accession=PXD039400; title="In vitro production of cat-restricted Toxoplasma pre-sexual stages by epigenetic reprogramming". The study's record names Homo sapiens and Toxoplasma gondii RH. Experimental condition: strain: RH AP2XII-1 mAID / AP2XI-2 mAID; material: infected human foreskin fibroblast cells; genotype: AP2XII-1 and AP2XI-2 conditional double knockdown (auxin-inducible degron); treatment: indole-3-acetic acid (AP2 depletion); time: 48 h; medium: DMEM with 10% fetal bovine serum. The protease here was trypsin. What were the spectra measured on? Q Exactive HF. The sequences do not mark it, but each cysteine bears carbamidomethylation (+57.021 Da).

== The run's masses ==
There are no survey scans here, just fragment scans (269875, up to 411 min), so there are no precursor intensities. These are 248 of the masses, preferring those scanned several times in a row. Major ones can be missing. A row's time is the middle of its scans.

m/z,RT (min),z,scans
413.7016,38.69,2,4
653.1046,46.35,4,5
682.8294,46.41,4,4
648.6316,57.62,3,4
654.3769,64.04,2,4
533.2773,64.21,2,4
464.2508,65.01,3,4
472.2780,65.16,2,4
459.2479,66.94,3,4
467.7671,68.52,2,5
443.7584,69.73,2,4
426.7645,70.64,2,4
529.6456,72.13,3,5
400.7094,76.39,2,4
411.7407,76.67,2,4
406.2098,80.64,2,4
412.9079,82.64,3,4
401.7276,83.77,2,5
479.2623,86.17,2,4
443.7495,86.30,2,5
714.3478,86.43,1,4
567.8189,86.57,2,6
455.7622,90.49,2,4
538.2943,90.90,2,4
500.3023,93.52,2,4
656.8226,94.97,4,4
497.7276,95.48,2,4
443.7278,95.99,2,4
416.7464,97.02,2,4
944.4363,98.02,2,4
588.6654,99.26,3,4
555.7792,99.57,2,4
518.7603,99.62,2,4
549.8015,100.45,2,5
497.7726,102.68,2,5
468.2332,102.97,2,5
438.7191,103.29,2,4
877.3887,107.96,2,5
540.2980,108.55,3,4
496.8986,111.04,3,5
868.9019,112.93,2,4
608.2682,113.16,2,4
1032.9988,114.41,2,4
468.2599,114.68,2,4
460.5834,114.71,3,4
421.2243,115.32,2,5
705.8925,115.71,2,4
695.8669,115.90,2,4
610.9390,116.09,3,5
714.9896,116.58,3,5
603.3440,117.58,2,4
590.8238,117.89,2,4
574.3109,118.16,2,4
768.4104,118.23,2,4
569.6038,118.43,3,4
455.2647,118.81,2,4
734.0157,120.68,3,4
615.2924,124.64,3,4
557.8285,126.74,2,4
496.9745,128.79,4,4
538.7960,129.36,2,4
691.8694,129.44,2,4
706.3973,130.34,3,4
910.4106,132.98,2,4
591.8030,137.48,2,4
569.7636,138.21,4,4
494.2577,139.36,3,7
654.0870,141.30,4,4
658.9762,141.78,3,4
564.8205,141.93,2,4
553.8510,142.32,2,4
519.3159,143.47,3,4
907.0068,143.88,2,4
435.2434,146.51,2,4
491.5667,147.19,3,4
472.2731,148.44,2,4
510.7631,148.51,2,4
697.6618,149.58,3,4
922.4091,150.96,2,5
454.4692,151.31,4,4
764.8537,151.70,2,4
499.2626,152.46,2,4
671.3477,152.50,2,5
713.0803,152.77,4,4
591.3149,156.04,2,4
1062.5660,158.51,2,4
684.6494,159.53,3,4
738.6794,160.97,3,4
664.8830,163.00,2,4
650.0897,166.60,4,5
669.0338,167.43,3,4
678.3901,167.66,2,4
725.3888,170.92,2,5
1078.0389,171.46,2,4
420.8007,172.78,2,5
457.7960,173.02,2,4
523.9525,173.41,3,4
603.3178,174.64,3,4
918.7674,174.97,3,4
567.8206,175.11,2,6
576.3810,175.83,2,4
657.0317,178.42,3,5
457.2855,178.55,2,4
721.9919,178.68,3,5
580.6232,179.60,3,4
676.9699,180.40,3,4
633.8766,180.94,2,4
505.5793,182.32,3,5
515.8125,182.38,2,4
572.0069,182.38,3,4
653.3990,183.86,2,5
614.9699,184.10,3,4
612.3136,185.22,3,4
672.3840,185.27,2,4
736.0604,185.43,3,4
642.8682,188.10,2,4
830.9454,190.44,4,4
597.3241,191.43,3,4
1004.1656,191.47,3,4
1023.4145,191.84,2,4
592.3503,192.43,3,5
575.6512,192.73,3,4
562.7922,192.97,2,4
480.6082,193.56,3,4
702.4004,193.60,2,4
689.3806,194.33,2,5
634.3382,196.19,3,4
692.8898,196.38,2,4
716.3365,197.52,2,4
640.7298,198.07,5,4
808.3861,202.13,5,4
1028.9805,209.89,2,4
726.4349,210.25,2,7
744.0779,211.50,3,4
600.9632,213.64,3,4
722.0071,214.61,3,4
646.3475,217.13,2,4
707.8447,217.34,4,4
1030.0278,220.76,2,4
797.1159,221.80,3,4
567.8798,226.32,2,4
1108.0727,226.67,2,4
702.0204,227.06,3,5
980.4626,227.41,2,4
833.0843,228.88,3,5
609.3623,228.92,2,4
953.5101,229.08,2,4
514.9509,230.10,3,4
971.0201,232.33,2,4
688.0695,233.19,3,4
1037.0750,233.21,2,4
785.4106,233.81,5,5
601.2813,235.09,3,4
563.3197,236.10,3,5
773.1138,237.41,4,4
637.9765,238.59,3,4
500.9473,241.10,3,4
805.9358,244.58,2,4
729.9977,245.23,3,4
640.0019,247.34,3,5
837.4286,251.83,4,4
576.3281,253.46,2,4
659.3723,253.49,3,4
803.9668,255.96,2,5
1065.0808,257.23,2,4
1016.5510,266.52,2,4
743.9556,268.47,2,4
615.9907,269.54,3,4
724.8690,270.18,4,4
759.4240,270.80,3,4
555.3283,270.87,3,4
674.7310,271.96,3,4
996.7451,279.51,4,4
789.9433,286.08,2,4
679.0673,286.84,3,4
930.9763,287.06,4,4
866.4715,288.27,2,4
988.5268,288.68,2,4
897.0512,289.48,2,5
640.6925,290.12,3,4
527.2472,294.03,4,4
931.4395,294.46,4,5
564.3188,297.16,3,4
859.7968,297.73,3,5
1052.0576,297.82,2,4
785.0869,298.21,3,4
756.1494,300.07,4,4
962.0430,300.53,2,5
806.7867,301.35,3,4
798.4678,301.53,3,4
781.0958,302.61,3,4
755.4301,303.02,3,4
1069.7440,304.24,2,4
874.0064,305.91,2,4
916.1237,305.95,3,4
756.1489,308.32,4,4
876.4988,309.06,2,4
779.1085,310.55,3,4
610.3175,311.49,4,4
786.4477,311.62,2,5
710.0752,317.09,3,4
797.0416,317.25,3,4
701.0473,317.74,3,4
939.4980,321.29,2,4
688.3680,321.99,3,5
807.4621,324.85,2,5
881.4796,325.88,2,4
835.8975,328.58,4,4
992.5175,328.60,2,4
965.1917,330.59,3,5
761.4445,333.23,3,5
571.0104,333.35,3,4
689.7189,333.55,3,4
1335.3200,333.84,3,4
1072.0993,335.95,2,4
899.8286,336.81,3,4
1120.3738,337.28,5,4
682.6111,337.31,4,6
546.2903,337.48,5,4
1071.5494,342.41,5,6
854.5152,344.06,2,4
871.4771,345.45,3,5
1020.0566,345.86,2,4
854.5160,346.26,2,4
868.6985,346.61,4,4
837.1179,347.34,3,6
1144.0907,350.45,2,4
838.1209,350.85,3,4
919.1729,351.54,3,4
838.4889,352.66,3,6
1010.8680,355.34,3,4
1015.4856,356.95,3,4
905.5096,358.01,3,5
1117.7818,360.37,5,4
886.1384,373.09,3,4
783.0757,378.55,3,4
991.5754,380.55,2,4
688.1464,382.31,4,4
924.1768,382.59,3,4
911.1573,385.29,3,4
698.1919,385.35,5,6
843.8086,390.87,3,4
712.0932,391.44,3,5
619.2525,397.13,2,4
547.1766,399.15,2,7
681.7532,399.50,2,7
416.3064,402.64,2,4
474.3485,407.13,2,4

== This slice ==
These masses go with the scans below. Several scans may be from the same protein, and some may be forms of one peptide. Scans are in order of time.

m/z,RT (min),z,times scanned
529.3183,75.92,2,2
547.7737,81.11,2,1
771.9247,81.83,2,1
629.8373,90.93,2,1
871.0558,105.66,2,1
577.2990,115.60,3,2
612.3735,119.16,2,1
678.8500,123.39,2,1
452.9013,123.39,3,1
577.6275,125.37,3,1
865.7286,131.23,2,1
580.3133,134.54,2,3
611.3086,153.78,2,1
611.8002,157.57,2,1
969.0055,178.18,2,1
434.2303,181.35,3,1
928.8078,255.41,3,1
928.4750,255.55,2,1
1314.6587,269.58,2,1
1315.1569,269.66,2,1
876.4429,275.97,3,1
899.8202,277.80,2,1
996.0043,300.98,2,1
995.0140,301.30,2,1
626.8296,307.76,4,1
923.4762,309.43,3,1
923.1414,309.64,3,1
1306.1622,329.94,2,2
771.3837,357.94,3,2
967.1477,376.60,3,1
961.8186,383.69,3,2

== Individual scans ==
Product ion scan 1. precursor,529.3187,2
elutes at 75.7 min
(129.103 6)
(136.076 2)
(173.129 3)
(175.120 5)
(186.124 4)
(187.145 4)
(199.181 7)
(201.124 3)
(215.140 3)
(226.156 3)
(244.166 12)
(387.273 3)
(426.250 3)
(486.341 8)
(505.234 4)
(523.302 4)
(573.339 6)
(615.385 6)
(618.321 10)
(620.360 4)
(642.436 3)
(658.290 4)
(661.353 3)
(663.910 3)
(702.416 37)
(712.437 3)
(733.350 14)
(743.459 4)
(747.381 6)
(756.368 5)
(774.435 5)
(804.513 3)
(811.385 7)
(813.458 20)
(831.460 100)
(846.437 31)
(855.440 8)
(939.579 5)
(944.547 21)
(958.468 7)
Best match: LLESEVIVR
Confidence: high
Identified fragments: 175.120 is y1+ | 199.181 is a2+ | 387.273 is y3+ | 486.341 is y4+ | 615.385 is y5+ | 702.416 is y6+ | 831.460 is y7+ | 944.547 is y8+

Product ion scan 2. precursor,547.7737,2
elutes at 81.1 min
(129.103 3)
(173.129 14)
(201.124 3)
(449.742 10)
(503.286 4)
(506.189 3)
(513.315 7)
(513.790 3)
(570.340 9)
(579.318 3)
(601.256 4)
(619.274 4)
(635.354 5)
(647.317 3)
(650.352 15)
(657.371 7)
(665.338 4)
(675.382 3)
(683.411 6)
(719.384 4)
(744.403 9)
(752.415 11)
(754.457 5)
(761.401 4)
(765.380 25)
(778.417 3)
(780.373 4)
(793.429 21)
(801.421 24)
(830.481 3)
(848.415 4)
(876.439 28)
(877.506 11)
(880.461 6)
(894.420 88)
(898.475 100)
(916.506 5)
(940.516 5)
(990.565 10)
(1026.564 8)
Best match: SLEDFNIEK
Confidence: high
Identified fragments: 129.103 is y1-H2O+ | 173.129 is a2+ | 201.124 is b2+ | 503.286 is y4+ | 506.189 is int. EDFN | 650.352 is y5+ | 765.380 is y6+ | 894.420 is y7+

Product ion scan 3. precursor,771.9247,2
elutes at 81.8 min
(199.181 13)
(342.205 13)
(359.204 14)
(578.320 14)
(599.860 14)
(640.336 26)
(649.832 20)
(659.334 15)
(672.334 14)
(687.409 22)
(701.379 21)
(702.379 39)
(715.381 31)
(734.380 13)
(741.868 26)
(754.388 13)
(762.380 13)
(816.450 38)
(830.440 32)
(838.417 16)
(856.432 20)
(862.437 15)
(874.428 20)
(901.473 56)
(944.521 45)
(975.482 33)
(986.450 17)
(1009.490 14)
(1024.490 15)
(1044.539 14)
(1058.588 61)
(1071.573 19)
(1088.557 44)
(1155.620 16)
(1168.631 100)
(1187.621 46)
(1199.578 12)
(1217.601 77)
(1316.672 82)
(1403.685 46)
Best match: ILEENKELENALK
Confidence: high
Identified fragments: 199.181 is a2+ | 649.832 is y11-H2O++ | 687.409 is y6+ | 715.381 is y12++ | 816.450 is y7+ | 856.432 is b7+ | 1058.588 is y9+ | 1187.621 is y10+ | 1316.672 is y11+

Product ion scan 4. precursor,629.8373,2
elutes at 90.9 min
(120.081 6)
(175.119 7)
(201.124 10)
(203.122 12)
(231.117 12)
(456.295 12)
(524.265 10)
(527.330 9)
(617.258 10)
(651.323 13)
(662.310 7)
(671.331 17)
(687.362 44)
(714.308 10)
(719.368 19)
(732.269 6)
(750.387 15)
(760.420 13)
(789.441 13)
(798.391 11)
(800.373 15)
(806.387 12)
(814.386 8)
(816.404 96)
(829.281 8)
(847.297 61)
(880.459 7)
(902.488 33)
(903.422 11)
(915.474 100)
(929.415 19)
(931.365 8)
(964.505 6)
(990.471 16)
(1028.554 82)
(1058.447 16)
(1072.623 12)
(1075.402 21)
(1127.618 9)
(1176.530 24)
Best match: MVIVECAPAIR
Confidence: high
Identified fragments: 175.119 is y1+ | 203.122 is a2+ | 231.117 is b2+ | 456.295 is y4+ | 527.330 is y5+ | 687.362 is y6+ | 798.391 is y7-H2O+ | 816.404 is y7+ | 915.474 is y8+ | 1028.554 is y9+ | 1127.618 is y10+
Another precursor seems to contribute: EAEEEFWYR, 2+, precursor 629.78. Ions: 524.265 is y3+ | 671.331 is y4+ | 800.373 is y5+ | 929.415 is y6+

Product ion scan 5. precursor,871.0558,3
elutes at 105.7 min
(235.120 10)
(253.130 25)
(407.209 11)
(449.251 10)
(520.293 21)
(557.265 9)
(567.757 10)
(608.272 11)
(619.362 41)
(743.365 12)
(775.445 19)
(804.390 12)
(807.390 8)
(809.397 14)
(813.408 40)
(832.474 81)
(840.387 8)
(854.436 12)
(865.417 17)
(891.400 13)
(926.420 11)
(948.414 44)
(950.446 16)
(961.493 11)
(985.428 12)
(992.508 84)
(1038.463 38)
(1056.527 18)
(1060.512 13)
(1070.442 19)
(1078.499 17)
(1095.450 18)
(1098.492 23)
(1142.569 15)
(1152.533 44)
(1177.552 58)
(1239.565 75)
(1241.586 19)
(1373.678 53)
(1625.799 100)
Best match: YLPPPPSADNDGM[Oxidation]SCCGGVVLMTR with an M+1 precursor
Confidence: fairly high
Identified fragments: 407.209 is y3+ | 520.293 is y4+ | 567.757 is y10-H2O++ | 619.362 is y5+ | 775.445 is y7+ | 832.474 is y8+ | 992.508 is y9+ | 1070.442 is y20++ | 1152.533 is y10+ | 1239.565 is y11+

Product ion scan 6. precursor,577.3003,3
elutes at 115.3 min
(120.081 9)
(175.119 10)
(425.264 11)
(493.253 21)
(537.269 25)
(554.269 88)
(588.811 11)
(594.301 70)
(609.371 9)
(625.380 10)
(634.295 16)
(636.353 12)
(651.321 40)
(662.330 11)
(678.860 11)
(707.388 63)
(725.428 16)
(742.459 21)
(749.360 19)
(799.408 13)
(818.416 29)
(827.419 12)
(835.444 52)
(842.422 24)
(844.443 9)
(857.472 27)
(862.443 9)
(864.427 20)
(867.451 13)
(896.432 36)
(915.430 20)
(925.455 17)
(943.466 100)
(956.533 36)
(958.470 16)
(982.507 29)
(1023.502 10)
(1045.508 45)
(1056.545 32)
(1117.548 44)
Best match: QRPGDPPFQITFNGR
Confidence: high
Identified fragments: 120.081 is F immonium | 175.119 is y1+ | 493.253 is y4+ | 554.269 is b5+ | 588.811 is y10++ | 594.301 is y5+ | 634.295 is b6-NH3+ | 651.321 is b6+ | 707.388 is y6+ | 818.416 is y7-NH3+ | 835.444 is y7+ | 982.507 is y8+ | 1023.502 is b9+

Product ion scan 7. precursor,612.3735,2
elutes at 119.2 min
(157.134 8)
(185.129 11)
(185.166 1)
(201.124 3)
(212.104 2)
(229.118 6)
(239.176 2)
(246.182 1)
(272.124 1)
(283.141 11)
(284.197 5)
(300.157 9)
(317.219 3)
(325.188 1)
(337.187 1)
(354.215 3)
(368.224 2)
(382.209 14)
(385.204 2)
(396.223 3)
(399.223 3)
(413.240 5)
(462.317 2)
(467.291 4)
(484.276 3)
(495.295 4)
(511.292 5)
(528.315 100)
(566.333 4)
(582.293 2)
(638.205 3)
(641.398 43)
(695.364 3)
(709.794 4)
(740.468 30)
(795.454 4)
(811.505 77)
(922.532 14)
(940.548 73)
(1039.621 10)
Best match: ALVEAVLPNAVK
Confidence: high
Identified fragments: 157.134 is a2+ | 185.129 is b2+ | 201.124 is int. VE-CO | 212.104 is int. PN | 229.118 is int. VE | 246.182 is y2+ | 283.141 is int. PNA | 284.197 is b3+ | 300.157 is int. VEA | 317.219 is y3+ | 325.188 is int. LPN | 382.209 is int. PNAV | 396.223 is int. LPNA | 399.223 is int. VEAV | 413.240 is b4+ | 484.276 is b5+ | 511.292 is y5-NH3+ | 528.315 is y5+ | 641.398 is y6+ | 740.468 is y7+ | 811.505 is y8+ | 922.532 is y9-H2O+ | 940.548 is y9+ | 1039.621 is y10+

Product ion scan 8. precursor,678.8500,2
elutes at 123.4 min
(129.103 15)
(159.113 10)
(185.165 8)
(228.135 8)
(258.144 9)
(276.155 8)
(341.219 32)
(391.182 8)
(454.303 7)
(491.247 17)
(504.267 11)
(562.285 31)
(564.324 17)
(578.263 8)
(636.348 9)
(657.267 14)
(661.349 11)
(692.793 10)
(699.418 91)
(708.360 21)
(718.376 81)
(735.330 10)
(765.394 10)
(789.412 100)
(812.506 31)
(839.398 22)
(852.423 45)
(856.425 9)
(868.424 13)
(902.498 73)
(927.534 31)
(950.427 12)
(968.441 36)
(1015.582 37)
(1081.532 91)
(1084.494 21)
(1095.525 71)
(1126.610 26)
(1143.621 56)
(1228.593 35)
Best match: KFIEMGFIDEK
Confidence: high
Identified fragments: 129.103 is y1-H2O+ | 258.144 is y2-H2O+ | 276.155 is y2+ | 391.182 is y3+ | 504.267 is y4+ | 708.360 is y6+ | 839.398 is y7+ | 950.427 is y8-H2O+ | 968.441 is y8+ | 1081.532 is b9+ | 1228.593 is y10+
Another precursor seems to contribute: IVQLLAGVADQTK, 2+, precursor 678.40. Ions: 341.219 is b3+ | 454.303 is b4+ | 491.247 is y4+ | 562.285 is y5+ | 661.349 is y6+ | 718.376 is y7+ | 789.412 is y8+ | 902.498 is y9+ | 1015.582 is y10+

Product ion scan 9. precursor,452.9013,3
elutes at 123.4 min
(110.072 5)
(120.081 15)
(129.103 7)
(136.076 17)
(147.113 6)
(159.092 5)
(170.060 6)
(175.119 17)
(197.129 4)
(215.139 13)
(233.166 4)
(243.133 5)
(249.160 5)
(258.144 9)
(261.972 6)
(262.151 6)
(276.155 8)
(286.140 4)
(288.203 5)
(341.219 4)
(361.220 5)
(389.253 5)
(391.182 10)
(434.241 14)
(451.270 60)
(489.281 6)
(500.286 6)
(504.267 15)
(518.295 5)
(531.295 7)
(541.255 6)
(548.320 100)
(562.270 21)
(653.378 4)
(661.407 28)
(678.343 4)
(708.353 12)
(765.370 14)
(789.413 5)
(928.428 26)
The same neutral mass as scan 8, in a different charge state and at about the same time. Recurring here: scan 8's y2+, y3+, y4+ and y6+.
Best match: KFIEMGFIDEK
Confidence: high
Identified fragments: 120.081 is F immonium | 129.103 is y1-H2O+ | 147.113 is y1+ | 258.144 is y2-H2O+ | 276.155 is y2+ | 389.253 is b3+ | 391.182 is y3+ | 500.286 is b4-H2O+ | 504.267 is y4+ | 518.295 is b4+ | 708.353 is y6+

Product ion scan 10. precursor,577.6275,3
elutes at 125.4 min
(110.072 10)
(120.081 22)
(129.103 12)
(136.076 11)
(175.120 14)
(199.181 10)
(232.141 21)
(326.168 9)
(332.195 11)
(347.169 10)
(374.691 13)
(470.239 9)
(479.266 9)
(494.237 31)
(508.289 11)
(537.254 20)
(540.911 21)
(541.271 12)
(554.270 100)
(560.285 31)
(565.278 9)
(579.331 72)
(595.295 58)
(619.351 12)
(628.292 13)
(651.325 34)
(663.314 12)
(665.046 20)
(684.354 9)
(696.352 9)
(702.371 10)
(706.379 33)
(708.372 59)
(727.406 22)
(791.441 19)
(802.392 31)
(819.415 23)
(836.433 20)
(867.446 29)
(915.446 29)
Against scan 6, the neutral mass is about 0.98 Da heavier. Shared peaks include scan 6's b5+, b6+ and y1+. Moved by the same mass: that scan's y4+ to 494.237, y5+ to 595.295, y6+ to 708.372, y7+ to 836.433.
Best match: QRPGDPPFQITFN[Deamidated]GR
Confidence: high
Identified fragments: 120.081 is F immonium | 175.120 is y1+ | 232.141 is y2+ | 326.168 is b6++ | 347.169 is y3+ | 374.691 is b7++ | 470.239 is int. PPFQ | 494.237 is y4+ | 554.270 is b5+ | 560.285 is b10-NH3++ | 595.295 is y5+ | 651.325 is b6+ | 684.354 is b12-NH3++ | 708.372 is y6+ | 819.415 is y7-NH3+ | 836.433 is y7+

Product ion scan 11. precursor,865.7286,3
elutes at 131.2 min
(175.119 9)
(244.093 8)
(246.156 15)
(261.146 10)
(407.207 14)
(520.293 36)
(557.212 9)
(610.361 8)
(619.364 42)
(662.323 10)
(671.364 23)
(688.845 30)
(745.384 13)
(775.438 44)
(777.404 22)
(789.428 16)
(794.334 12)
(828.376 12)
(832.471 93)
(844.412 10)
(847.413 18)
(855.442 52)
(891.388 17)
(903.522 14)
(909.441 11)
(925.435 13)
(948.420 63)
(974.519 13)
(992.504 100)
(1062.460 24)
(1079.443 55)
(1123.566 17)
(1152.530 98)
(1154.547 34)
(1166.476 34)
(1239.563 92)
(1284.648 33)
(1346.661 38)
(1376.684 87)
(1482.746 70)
Best match: YLPPPPSADNDGMSCCGGVVLMTR with an M+1 precursor
Confidence: fairly high
Identified fragments: 175.119 is y1+ | 407.207 is y3+ | 520.293 is y4+ | 619.364 is y5+ | 832.471 is y8+ | 992.504 is y9+ | 1062.460 is y20++ | 1152.530 is y10+ | 1239.563 is y11+

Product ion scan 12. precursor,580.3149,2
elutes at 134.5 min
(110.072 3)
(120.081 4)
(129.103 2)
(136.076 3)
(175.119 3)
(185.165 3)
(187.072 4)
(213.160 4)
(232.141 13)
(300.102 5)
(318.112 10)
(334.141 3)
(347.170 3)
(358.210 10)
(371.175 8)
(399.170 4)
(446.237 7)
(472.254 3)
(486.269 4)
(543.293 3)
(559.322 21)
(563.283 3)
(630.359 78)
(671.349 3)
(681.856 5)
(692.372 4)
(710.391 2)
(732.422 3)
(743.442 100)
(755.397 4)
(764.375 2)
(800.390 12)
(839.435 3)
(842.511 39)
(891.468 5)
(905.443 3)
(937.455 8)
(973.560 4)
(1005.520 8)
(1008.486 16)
Best match: EGMVIALVDGR
Confidence: high
Identified fragments: 175.119 is y1+ | 185.165 is int. VI-CO | 187.072 is b2+ | 213.160 is int. VI | 232.141 is y2+ | 300.102 is b3-H2O+ | 318.112 is b3+ | 347.170 is y3+ | 399.170 is b4-H2O+ | 446.237 is y4+ | 559.322 is y5+ | 630.359 is y6+ | 743.442 is y7+ | 842.511 is y8+ | 973.560 is y9+
Another precursor seems to contribute: MPFGALLAHEQANPGGK, 3+, precursor 579.97. Ions: 358.210 is y4+ | 472.254 is y5+ | 543.293 is y6+ | 671.349 is y7+ | 800.390 is y8+ | 937.455 is y9+ | 1008.486 is y10+

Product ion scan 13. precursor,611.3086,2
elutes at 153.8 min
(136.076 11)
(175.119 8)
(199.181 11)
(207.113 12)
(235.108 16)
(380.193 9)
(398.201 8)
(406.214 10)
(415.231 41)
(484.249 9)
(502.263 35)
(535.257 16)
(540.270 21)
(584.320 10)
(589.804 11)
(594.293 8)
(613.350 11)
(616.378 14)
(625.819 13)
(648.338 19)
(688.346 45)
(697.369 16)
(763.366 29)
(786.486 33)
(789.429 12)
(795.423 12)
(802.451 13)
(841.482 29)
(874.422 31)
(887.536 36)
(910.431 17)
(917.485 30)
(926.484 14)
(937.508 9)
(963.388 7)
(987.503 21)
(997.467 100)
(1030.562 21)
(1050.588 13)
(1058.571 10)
Best match: YALWWSPNGK
Confidence: high
Identified fragments: 136.076 is Y immonium | 207.113 is a2+ | 235.108 is b2+ | 398.201 is y4-NH3+ | 415.231 is y4+ | 484.249 is y5-H2O+ | 502.263 is y5+ | 688.346 is y6+ | 874.422 is y7+ | 987.503 is y8+

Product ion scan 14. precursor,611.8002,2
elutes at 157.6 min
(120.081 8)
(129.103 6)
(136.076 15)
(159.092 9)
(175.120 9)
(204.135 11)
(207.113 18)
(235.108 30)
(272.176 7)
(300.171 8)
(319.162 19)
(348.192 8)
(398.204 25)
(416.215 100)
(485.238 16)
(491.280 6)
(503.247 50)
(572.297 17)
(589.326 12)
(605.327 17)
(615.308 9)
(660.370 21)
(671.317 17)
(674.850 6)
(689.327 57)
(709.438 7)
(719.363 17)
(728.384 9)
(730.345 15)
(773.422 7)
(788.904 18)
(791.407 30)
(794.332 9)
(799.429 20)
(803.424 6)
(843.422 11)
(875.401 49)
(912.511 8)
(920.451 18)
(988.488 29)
Relative to scan 13, the neutral mass is about 0.98 Da heavier. Recurring here: that scan's b2+. Moved by the same mass: scan 13's y4+ to 416.215, y5+ to 503.247, y6+ to 689.327, y7+ to 875.401, y8+ to 988.488.
Best match: YALWWSPN[Deamidated]GK
Confidence: high
Identified fragments: 129.103 is y1-H2O+ | 136.076 is Y immonium | 159.092 is W immonium | 204.135 is y2+ | 207.113 is a2+ | 235.108 is b2+ | 272.176 is int. LW-CO | 300.171 is int. LW | 319.162 is y3+ | 348.192 is b3+ | 398.204 is y4-H2O+ | 416.215 is y4+ | 485.238 is y5-H2O+ | 503.247 is y5+ | 671.317 is y6-H2O+ | 689.327 is y6+ | 875.401 is y7+ | 988.488 is y8+

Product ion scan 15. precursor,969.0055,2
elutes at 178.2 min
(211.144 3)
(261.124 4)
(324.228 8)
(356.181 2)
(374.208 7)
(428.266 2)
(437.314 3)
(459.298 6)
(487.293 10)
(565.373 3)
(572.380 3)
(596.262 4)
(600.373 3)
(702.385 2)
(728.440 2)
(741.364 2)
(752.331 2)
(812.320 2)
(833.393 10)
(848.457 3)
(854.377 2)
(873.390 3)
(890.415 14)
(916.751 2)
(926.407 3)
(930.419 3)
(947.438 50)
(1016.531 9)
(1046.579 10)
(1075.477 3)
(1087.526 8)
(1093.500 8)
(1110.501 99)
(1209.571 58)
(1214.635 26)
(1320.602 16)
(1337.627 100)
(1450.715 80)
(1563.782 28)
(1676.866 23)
Best match: YPLLIQVYGGPCSQSVR
Confidence: high
Identified fragments: 211.144 is int. PL | 261.124 is b2+ | 324.228 is int. PLL | 374.208 is b3+ | 437.314 is int. PLLI | 459.298 is a4+ | 487.293 is b4+ | 565.373 is int. PLLIQ | 572.380 is a5+ | 600.373 is b5+ | 728.440 is b6+ | 833.393 is y7+ | 873.390 is y8-NH3+ | 890.415 is y8+ | 930.419 is y9-NH3+ | 947.438 is y9+ | 1110.501 is y10+ | 1209.571 is y11+ | 1320.602 is y12-NH3+ | 1337.627 is y12+ | 1450.715 is y13+ | 1563.782 is y14+ | 1676.866 is y15+

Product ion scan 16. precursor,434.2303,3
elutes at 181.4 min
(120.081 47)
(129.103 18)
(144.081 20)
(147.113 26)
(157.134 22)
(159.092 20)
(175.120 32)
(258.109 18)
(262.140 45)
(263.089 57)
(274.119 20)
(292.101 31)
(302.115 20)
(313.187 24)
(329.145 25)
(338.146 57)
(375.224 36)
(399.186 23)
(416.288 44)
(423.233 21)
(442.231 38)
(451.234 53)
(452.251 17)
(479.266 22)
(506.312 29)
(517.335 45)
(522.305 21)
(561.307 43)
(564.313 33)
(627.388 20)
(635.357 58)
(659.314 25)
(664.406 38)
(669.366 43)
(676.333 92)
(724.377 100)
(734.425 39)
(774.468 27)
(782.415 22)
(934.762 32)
Best match: KFNELM[Oxidation]VTFR
Confidence: fairly high
Identified fragments: 120.081 is F immonium | 175.120 is y1+ | 423.233 is y3+ | 522.305 is y4+ | 782.415 is y6+
Another precursor seems to contribute: EHALLAFTLGVK, 3+, precursor 433.59. Ions: 147.113 is y1+ | 338.146 is b3+ | 416.288 is y4+ | 517.335 is y5+ | 564.313 is b5+ | 664.406 is y6+

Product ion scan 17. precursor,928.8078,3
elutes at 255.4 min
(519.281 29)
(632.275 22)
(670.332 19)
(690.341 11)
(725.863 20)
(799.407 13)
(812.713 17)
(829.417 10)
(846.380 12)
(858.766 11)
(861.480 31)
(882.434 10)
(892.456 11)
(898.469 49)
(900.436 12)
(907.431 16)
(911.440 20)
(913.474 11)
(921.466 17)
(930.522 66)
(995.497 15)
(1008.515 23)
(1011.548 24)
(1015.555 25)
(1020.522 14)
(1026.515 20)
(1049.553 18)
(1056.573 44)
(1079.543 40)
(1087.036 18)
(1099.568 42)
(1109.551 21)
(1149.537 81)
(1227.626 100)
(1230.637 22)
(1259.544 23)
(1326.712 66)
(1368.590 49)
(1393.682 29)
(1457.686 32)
Best match: RISAQDQVLSEVYSQAM[Oxidation]TQLSAVSR with an M+1 precursor
Confidence: fairly high
Identified fragments: 519.281 is y5+ | 799.407 is b7+ | 861.480 is y8+ | 898.469 is b8+ | 1008.515 is y9+ | 1011.548 is b9+ | 1079.543 is y10+ | 1227.626 is b11+ | 1230.637 is y12-CH4SO+ | 1326.712 is b12+ | 1457.686 is y13+

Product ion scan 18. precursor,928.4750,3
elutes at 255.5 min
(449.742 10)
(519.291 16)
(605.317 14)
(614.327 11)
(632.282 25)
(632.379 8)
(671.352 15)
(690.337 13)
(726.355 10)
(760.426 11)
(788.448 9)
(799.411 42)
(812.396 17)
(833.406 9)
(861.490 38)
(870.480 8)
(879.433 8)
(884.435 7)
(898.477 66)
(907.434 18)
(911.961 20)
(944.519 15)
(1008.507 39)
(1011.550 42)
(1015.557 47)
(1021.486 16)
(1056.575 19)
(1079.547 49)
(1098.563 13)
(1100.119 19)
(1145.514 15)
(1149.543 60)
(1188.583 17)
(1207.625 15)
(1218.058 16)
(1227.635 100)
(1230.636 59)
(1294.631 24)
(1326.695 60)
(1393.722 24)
Best match: RISAQDQVLSEVYSQAM[Oxidation]TQLSAVSR
Confidence: high
Identified fragments: 449.742 is b8++ | 519.291 is y5+ | 605.317 is b11-H2O++ | 614.327 is b11++ | 632.379 is y6+ | 671.352 is b6+ | 760.426 is y7+ | 799.411 is b7+ | 861.490 is y8+ | 870.480 is a8+ | 879.433 is b16-H2O++ | 898.477 is b8+ | 944.519 is y9-CH4SO+ | 1008.507 is y9+ | 1011.550 is b9+ | 1015.557 is y10-CH4SO+ | 1079.547 is y10+ | 1207.625 is y11+ | 1227.635 is b11+ | 1294.631 is y12+ | 1326.695 is b12+

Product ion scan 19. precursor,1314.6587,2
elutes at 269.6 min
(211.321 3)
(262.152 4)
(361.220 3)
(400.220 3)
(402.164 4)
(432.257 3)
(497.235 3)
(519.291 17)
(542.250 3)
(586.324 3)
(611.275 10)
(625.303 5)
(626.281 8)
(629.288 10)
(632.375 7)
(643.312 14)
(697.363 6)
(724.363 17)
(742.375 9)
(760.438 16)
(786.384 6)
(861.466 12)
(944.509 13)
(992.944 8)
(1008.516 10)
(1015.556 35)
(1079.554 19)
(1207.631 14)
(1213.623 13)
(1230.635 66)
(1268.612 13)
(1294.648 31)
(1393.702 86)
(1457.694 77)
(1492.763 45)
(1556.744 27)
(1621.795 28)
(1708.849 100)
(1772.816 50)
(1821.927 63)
Best match: ISAQDQVLSEVYSQAM[Oxidation]TQLSAVSR with an M+1 precursor
Confidence: high
Identified fragments: 262.152 is y2+ | 361.220 is y3+ | 400.220 is b4+ | 402.164 is int. SAQD | 432.257 is y4+ | 497.235 is b5-H2O+ | 519.291 is y5+ | 625.303 is b6-H2O+ | 626.281 is b6-NH3+ | 632.375 is y6+ | 643.312 is b6+ | 724.363 is b7-H2O+ | 742.375 is b7+ | 760.438 is y7+ | 1008.516 is y9+ | 1015.556 is y10-CH4SO+ | 1079.554 is y10+ | 1294.648 is y12+ | 1393.702 is y13-CH4SO+ | 1457.694 is y13+ | 1708.849 is y16-CH4SO+ | 1821.927 is y17-CH4SO+

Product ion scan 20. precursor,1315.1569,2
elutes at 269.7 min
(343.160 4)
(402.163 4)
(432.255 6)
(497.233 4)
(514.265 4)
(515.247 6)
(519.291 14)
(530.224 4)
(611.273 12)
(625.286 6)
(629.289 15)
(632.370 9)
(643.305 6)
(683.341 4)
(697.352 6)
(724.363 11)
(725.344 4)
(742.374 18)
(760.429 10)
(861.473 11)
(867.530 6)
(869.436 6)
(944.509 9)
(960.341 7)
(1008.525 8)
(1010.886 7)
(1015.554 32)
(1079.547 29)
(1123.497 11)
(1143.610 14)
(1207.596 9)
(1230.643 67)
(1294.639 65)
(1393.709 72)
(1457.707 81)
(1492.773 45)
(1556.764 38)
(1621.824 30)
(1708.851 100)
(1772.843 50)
Best match: ISAQDQVLSEVYSQAM[Oxidation]TQLSAVSR with an M+2 precursor
Confidence: high
Identified fragments: 343.160 is int. DQV | 402.163 is int. SAQD | 432.255 is y4+ | 497.233 is b5-H2O+ | 515.247 is b5+ | 519.291 is y5+ | 625.286 is b6-H2O+ | 632.370 is y6+ | 643.305 is b6+ | 724.363 is b7-H2O+ | 725.344 is b7-NH3+ | 742.374 is b7+ | 760.429 is y7+ | 861.473 is y8+ | 944.509 is y9-CH4SO+ | 1008.525 is y9+ | 1015.554 is y10-CH4SO+ | 1079.547 is y10+ | 1143.610 is y11-CH4SO+ | 1207.596 is y11+ | 1230.643 is y12-CH4SO+ | 1294.639 is y12+ | 1393.709 is y13-CH4SO+ | 1457.707 is y13+ | 1492.773 is y14-CH4SO+ | 1556.764 is y14+ | 1621.824 is y15-CH4SO+ | 1708.851 is y16-CH4SO+ | 1772.843 is y16+

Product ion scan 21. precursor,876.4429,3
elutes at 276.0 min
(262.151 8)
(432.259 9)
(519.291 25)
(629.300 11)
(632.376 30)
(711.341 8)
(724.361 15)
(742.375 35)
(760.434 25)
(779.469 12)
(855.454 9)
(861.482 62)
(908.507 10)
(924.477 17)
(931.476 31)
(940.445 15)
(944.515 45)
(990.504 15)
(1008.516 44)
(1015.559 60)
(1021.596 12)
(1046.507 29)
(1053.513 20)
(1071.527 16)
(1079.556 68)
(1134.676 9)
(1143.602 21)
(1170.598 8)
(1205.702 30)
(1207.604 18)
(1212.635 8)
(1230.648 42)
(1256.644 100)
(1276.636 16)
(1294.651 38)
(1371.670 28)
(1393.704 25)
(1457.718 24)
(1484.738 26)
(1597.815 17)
Relative to scan 18, the neutral mass is about 156.10 Da lighter. The peaks in common include that scan's y5+, y6+, y7+, y8+, y9+, y10+, y11+ and y12+. Shifted by that mass: that scan's b8+ to 742.375 (b7+ here), b9+ to 855.454 (b8+ here), b11+ to 1071.527 (b10+ here), b12+ to 1170.598 (b11+ here).
Best match: ISAQDQVLSEVYSQAM[Oxidation]TQLSAVSR
Confidence: high
Identified fragments: 262.151 is y2+ | 432.259 is y4+ | 519.291 is y5+ | 632.376 is y6+ | 724.361 is b7-H2O+ | 742.375 is b7+ | 760.434 is y7+ | 855.454 is b8+ | 861.482 is y8+ | 924.477 is b9-H2O+ | 944.515 is y9-CH4SO+ | 990.504 is y9-H2O+ | 1008.516 is y9+ | 1015.559 is y10-CH4SO+ | 1053.513 is b10-H2O+ | 1071.527 is b10+ | 1079.556 is y10+ | 1170.598 is b11+ | 1207.604 is y11+ | 1230.648 is y12-CH4SO+ | 1276.636 is y12-H2O+ | 1294.651 is y12+ | 1393.704 is y13-CH4SO+ | 1457.718 is y13+

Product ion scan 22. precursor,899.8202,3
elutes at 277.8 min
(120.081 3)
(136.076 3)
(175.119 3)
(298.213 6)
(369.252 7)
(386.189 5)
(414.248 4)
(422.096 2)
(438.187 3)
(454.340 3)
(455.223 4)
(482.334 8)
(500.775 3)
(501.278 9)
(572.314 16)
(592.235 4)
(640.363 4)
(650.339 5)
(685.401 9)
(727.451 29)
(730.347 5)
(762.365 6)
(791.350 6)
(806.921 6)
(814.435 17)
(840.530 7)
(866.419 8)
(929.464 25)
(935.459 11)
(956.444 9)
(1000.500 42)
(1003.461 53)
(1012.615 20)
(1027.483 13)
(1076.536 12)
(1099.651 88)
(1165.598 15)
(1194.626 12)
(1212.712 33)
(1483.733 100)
Best match: ALLALIFSPCKPEASVADELASPAAR
Confidence: fairly high
Identified fragments: 120.081 is F immonium | 175.119 is y1+ | 298.213 is b3+ | 369.252 is b4+ | 386.189 is int. PCK | 414.248 is y4+ | 454.340 is a5+ | 482.334 is b5+ | 501.278 is y5+ | 572.314 is y6+ | 685.401 is y7+ | 814.435 is y8+ | 929.464 is y9+ | 1000.500 is y10+ | 1483.733 is y15+
Another precursor seems to contribute: LSLSNAISTALPLTQLR, 2+, precursor 899.53. Ions: 727.451 is y6+ | 840.530 is y7+ | 1012.615 is y9+ | 1099.651 is y10+

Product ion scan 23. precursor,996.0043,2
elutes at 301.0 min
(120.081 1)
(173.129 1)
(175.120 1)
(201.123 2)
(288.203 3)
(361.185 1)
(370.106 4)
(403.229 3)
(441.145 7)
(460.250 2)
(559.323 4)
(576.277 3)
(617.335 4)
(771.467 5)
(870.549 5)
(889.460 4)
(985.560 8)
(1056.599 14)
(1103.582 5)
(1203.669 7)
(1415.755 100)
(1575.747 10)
Best match: SLVN[Deamidated]CPDFADVVLVVEGR with an M+1 precursor
Confidence: fairly high
Other contenders: SLVNCPDFADVVLVVEGR with an M+2 precursor [very low]
A deamidated peptide is hard to tell from a heavier isotope of the unmodified one.
Identified fragments, assuming the first: 120.081 is F immonium | 173.129 is a2+ | 175.120 is y1+ | 201.123 is b2+ | 361.185 is y3+ | 460.250 is y4+ | 559.323 is y5+ | 771.467 is y7+ | 870.549 is y8+ | 985.560 is y9+ | 1056.599 is y10+ | 1203.669 is y11+ | 1415.755 is y13+

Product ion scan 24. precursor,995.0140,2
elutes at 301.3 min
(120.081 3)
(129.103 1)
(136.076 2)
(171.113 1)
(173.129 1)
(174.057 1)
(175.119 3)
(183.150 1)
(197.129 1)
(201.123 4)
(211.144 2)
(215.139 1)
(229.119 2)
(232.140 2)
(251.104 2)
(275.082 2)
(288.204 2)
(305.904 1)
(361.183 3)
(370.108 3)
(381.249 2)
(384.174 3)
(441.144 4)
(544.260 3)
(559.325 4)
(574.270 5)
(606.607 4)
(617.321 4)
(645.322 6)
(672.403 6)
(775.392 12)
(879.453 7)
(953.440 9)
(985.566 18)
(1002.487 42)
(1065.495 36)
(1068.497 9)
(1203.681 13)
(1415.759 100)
Best match: SLVNCPDFADVVLVVEGR
Confidence: high
Identified fragments: 120.081 is F immonium | 173.129 is a2+ | 175.119 is y1+ | 201.123 is b2+ | 229.119 is int. VE | 232.140 is y2+ | 275.082 is int. NC | 361.183 is y3+ | 559.325 is y5+ | 574.270 is b5+ | 672.403 is y6+ | 985.566 is y9+ | 1203.681 is y11+ | 1415.759 is y13+

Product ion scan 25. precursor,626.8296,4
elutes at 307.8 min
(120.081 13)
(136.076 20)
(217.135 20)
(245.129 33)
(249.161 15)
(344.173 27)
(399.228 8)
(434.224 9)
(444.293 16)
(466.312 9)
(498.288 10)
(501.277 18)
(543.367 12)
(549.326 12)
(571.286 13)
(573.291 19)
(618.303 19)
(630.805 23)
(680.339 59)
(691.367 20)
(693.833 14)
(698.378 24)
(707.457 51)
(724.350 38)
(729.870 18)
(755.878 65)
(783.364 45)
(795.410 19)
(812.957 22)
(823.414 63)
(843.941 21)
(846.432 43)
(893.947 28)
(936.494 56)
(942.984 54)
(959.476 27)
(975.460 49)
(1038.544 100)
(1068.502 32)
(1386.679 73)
Best match: YLPFVPTSLVHETTSFLHDATK with an M+1 precursor
Confidence: low
Identified fragments: 120.081 is F immonium | 136.076 is Y immonium | 249.161 is a2+ | 434.224 is y4+ | 571.286 is y5+ | 693.833 is y12++ | 893.947 is y16++ | 1386.679 is y12+

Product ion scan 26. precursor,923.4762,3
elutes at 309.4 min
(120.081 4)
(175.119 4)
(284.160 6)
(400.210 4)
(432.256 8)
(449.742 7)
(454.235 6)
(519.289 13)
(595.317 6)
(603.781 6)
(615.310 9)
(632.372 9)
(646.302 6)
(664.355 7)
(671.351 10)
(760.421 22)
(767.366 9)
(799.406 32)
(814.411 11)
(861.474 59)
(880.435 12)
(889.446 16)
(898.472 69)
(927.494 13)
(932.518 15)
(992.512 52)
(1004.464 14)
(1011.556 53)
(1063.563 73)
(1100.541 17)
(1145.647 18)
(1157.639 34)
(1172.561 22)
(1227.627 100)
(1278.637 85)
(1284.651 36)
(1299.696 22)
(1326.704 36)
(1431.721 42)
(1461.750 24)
Best match: RISAQDQVLSEVYSQAMTQLSAVSR with an M+1 precursor
Confidence: high
Identified fragments: 175.119 is y1+ | 400.210 is b7++ | 432.256 is y4+ | 449.742 is b8++ | 519.289 is y5+ | 632.372 is y6+ | 671.351 is b6+ | 760.421 is y7+ | 799.406 is b7+ | 861.474 is y8+ | 898.472 is b8+ | 992.512 is y9+ | 1011.556 is b9+ | 1063.563 is y10+ | 1227.627 is b11+ | 1278.637 is y12+ | 1326.704 is b12+

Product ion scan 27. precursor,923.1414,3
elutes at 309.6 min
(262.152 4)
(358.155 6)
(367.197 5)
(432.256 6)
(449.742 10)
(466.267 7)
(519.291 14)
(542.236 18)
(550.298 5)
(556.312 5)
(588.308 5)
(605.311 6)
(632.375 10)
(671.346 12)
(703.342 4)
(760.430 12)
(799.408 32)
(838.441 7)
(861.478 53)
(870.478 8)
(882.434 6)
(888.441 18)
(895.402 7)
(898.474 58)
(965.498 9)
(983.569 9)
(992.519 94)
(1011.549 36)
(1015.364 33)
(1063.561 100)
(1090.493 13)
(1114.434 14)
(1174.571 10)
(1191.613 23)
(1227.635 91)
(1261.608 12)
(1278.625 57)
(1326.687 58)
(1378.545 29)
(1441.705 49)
Against scan 18, this peptide measures about 16.00 Da lighter. Recurring here: scan 18's b8++, b9+, b11+, b12+, y5+, y6+, y7+ and y8+. Moved by the same mass: scan 18's y9+ to 992.519, y10+ to 1063.561, y11+ to 1191.613, y12+ to 1278.625.
Best match: RISAQDQVLSEVYSQAMTQLSAVSR
Confidence: high
Identified fragments: 262.152 is y2+ | 432.256 is y4+ | 449.742 is b8++ | 519.291 is y5+ | 556.312 is b5+ | 605.311 is b11-H2O++ | 632.375 is y6+ | 671.346 is b6+ | 760.430 is y7+ | 799.408 is b7+ | 861.478 is y8+ | 870.478 is a8+ | 888.441 is b16++ | 898.474 is b8+ | 983.569 is a9+ | 992.519 is y9+ | 1011.549 is b9+ | 1063.561 is y10+ | 1174.571 is y11-NH3+ | 1191.613 is y11+ | 1227.635 is b11+ | 1261.608 is y12-NH3+ | 1278.625 is y12+ | 1326.687 is b12+ | 1441.705 is y13+

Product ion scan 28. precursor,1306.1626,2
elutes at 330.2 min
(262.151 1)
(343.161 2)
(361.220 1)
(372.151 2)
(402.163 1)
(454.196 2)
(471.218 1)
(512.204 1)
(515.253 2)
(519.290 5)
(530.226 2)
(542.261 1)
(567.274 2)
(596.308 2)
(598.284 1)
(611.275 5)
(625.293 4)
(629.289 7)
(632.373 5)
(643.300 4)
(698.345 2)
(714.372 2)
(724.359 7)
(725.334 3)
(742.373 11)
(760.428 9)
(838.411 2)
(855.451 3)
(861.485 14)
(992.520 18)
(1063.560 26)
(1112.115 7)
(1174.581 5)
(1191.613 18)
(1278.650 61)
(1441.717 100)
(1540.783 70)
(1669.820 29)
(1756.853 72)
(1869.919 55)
Relative to scan 21, the neutral mass is about 16.00 Da lighter. Shared peaks include scan 21's b7+, b8+, y2+, y5+, y6+, y7+ and y8+. Moved by the same mass: scan 21's y9+ to 992.520, y10+ to 1063.560, y11+ to 1191.613, y12+ to 1278.650, y13+ to 1441.717.
Best match: ISAQDQVLSEVYSQAMTQLSAVSR
Confidence: high
Identified fragments: 262.151 is y2+ | 343.161 is int. DQV | 361.220 is y3+ | 372.151 is int. QDQ | 402.163 is int. SAQD | 471.218 is int. QDQV | 515.253 is b5+ | 519.290 is y5+ | 625.293 is b6-H2O+ | 632.373 is y6+ | 643.300 is b6+ | 724.359 is b7-H2O+ | 742.373 is b7+ | 760.428 is y7+ | 855.451 is b8+ | 861.485 is y8+ | 992.520 is y9+ | 1063.560 is y10+ | 1174.581 is y11-NH3+ | 1191.613 is y11+ | 1278.650 is y12+ | 1441.717 is y13+ | 1540.783 is y14+ | 1669.820 is y15+ | 1756.853 is y16+ | 1869.919 is y17+

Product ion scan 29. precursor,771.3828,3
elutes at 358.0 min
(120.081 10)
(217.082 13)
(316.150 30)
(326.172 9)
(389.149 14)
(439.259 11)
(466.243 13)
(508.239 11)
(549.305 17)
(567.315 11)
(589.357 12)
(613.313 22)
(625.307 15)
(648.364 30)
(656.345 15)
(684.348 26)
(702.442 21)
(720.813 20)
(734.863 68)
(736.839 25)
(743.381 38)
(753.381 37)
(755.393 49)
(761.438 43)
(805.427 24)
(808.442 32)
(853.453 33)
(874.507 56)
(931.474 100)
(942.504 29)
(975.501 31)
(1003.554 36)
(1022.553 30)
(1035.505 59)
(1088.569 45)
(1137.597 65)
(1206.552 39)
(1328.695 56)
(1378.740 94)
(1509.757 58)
Best match: TDVVCEVMGLADHYTLFTLK
Confidence: fairly high
Identified fragments: 120.081 is F immonium | 217.082 is b2+ | 316.150 is b3+ | 389.149 is int. VCE | 755.393 is y13++ | 1137.597 is y9+ | 1378.740 is y12+

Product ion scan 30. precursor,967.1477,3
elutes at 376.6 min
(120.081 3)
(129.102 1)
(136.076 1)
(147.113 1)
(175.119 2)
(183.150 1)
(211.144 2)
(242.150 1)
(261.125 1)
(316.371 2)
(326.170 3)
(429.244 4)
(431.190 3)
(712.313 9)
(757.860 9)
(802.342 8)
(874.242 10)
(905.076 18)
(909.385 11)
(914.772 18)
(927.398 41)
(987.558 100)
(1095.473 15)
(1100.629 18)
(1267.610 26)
Best match: HADQIM[Oxidation]NTPAFDELEAIPSLVMEIAK
Confidence: low
Identified fragments: 120.081 is F immonium | 129.102 is y1-H2O+ | 147.113 is y1+ | 183.150 is int. IP-CO | 211.144 is int. IP | 242.150 is int. QI | 261.125 is int. IM[Oxidation] | 431.190 is int. PAFD | 712.313 is b6+ | 909.385 is b8-H2O+ | 927.398 is b8+ | 987.558 is y9+ | 1095.473 is b10+ | 1100.629 is y10+

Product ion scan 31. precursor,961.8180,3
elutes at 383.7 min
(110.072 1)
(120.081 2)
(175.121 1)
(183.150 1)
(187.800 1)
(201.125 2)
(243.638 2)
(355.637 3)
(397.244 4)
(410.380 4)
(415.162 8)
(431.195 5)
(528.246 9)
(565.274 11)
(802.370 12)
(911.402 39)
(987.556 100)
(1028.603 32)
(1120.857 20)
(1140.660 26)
Best match: HADQIMNTPAFDELEAIPSLVMEIAK
Confidence: low
Identified fragments: 110.072 is H immonium | 120.081 is F immonium | 201.125 is y2-NH3+ | 397.244 is int. PSLV | 431.195 is int. PAFD | 565.274 is b5+ | 911.402 is b8+ | 987.556 is y9+

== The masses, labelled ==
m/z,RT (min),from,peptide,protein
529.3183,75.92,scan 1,LLESEVIVR,Vacuolar atp synthase subunit e (A0A125YNC7)
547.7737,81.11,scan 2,SLEDFNIEK,Vacuolar atp synthase subunit e (A0A125YNC7)
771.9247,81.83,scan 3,ILEENKELENALK,FAP
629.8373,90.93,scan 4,MVIVECAPAIR,Vacuolar atp synthase subunit e (A0A125YNC7)
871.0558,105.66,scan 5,YLPPPPSADNDGM[Oxidation]SCCGGVVLMTR with an M+1 precursor,Vacuolar atp synthase subunit e (A0A125YNC7)
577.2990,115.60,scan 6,QRPGDPPFQITFNGR,FAP
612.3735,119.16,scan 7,ALVEAVLPNAVK,Vacuolar atp synthase subunit e (A0A125YNC7)
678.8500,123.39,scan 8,KFIEMGFIDEK,FAP
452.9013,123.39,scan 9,KFIEMGFIDEK,FAP
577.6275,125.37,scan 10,QRPGDPPFQITFN[Deamidated]GR,FAP
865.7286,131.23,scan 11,YLPPPPSADNDGMSCCGGVVLMTR with an M+1 precursor,Vacuolar atp synthase subunit e (A0A125YNC7)
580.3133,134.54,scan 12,EGMVIALVDGR,FAP
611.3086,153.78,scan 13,YALWWSPNGK,FAP
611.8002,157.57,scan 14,YALWWSPN[Deamidated]GK,FAP
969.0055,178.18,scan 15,YPLLIQVYGGPCSQSVR,FAP
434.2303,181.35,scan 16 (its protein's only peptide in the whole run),KFNELM[Oxidation]VTFR,COQ7 (rests on one peptide)
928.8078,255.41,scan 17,RISAQDQVLSEVYSQAM[Oxidation]TQLSAVSR with an M+1 precursor,Vacuolar atp synthase subunit e (A0A125YNC7)
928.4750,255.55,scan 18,RISAQDQVLSEVYSQAM[Oxidation]TQLSAVSR,Vacuolar atp synthase subunit e (A0A125YNC7)
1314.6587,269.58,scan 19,ISAQDQVLSEVYSQAM[Oxidation]TQLSAVSR with an M+1 precursor,Vacuolar atp synthase subunit e (A0A125YNC7)
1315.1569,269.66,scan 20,ISAQDQVLSEVYSQAM[Oxidation]TQLSAVSR with an M+2 precursor,Vacuolar atp synthase subunit e (A0A125YNC7)
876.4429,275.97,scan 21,ISAQDQVLSEVYSQAM[Oxidation]TQLSAVSR,Vacuolar atp synthase subunit e (A0A125YNC7)
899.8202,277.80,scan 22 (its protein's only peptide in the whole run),ALLALIFSPCKPEASVADELASPAAR,Uncharacterized protein (B9QEL1) (rests on one peptide)
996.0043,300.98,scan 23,SLVN[Deamidated]CPDFADVVLVVEGR with an M+1 precursor,"Leucine-zipper-like transcriptional regulator 1, putative (B9PSA7)"
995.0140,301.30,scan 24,SLVNCPDFADVVLVVEGR,"Leucine-zipper-like transcriptional regulator 1, putative (B9PSA7)"
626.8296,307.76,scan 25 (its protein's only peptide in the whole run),YLPFVPTSLVHETTSFLHDATK with an M+1 precursor (uncertain),"Uncharacterized protein (B9QEL1), if the peptide is right (rests on one peptide)"
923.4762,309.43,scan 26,RISAQDQVLSEVYSQAMTQLSAVSR with an M+1 precursor,Vacuolar atp synthase subunit e (A0A125YNC7)
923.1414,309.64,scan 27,RISAQDQVLSEVYSQAMTQLSAVSR,Vacuolar atp synthase subunit e (A0A125YNC7)
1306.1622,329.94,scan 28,ISAQDQVLSEVYSQAMTQLSAVSR,Vacuolar atp synthase subunit e (A0A125YNC7)
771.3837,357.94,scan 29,TDVVCEVMGLADHYTLFTLK,"Leucine-zipper-like transcriptional regulator 1, putative (B9PSA7)"
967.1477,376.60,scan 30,HADQIM[Oxidation]NTPAFDELEAIPSLVMEIAK (uncertain),"Leucine-zipper-like transcriptional regulator 1, putative (B9PSA7), if the peptide is right"
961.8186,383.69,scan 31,HADQIMNTPAFDELEAIPSLVMEIAK (uncertain),"Leucine-zipper-like transcriptional regulator 1, putative (B9PSA7), if the peptide is right"

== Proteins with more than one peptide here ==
- Scans 1, 2, 4, 5, 7, 11, 17, 18, 19, 20, 21, 26, 27 and 28: 7 peptides of Vacuolar atp synthase subunit e (TGVEG_305290, A0A125YNC7, Toxoplasma gondii). These scans cover residues 143-151, 192-216, 236-244, 251-262, 288-311 and 327-337 of its 345 residues.
- Scans 3, 6, 8, 9, 10, 12, 13, 14 and 15: 6 peptides of Prolyl endopeptidase FAP (FAP, Q12884, Homo sapiens). These scans cover residues 174-188, 210-219, 487-499, 534-550, 565-575 and 606-616 of its 760 residues.
- Scans 23, 24 and 29: 2 peptides of Leucine-zipper-like transcriptional regulator 1, putative (BN1205_033580, B9PSA7, Toxoplasma gondii). These scans cover residues 429-446 and 505-524 of its 625 residues. Scans 30 and 31 may belong here too.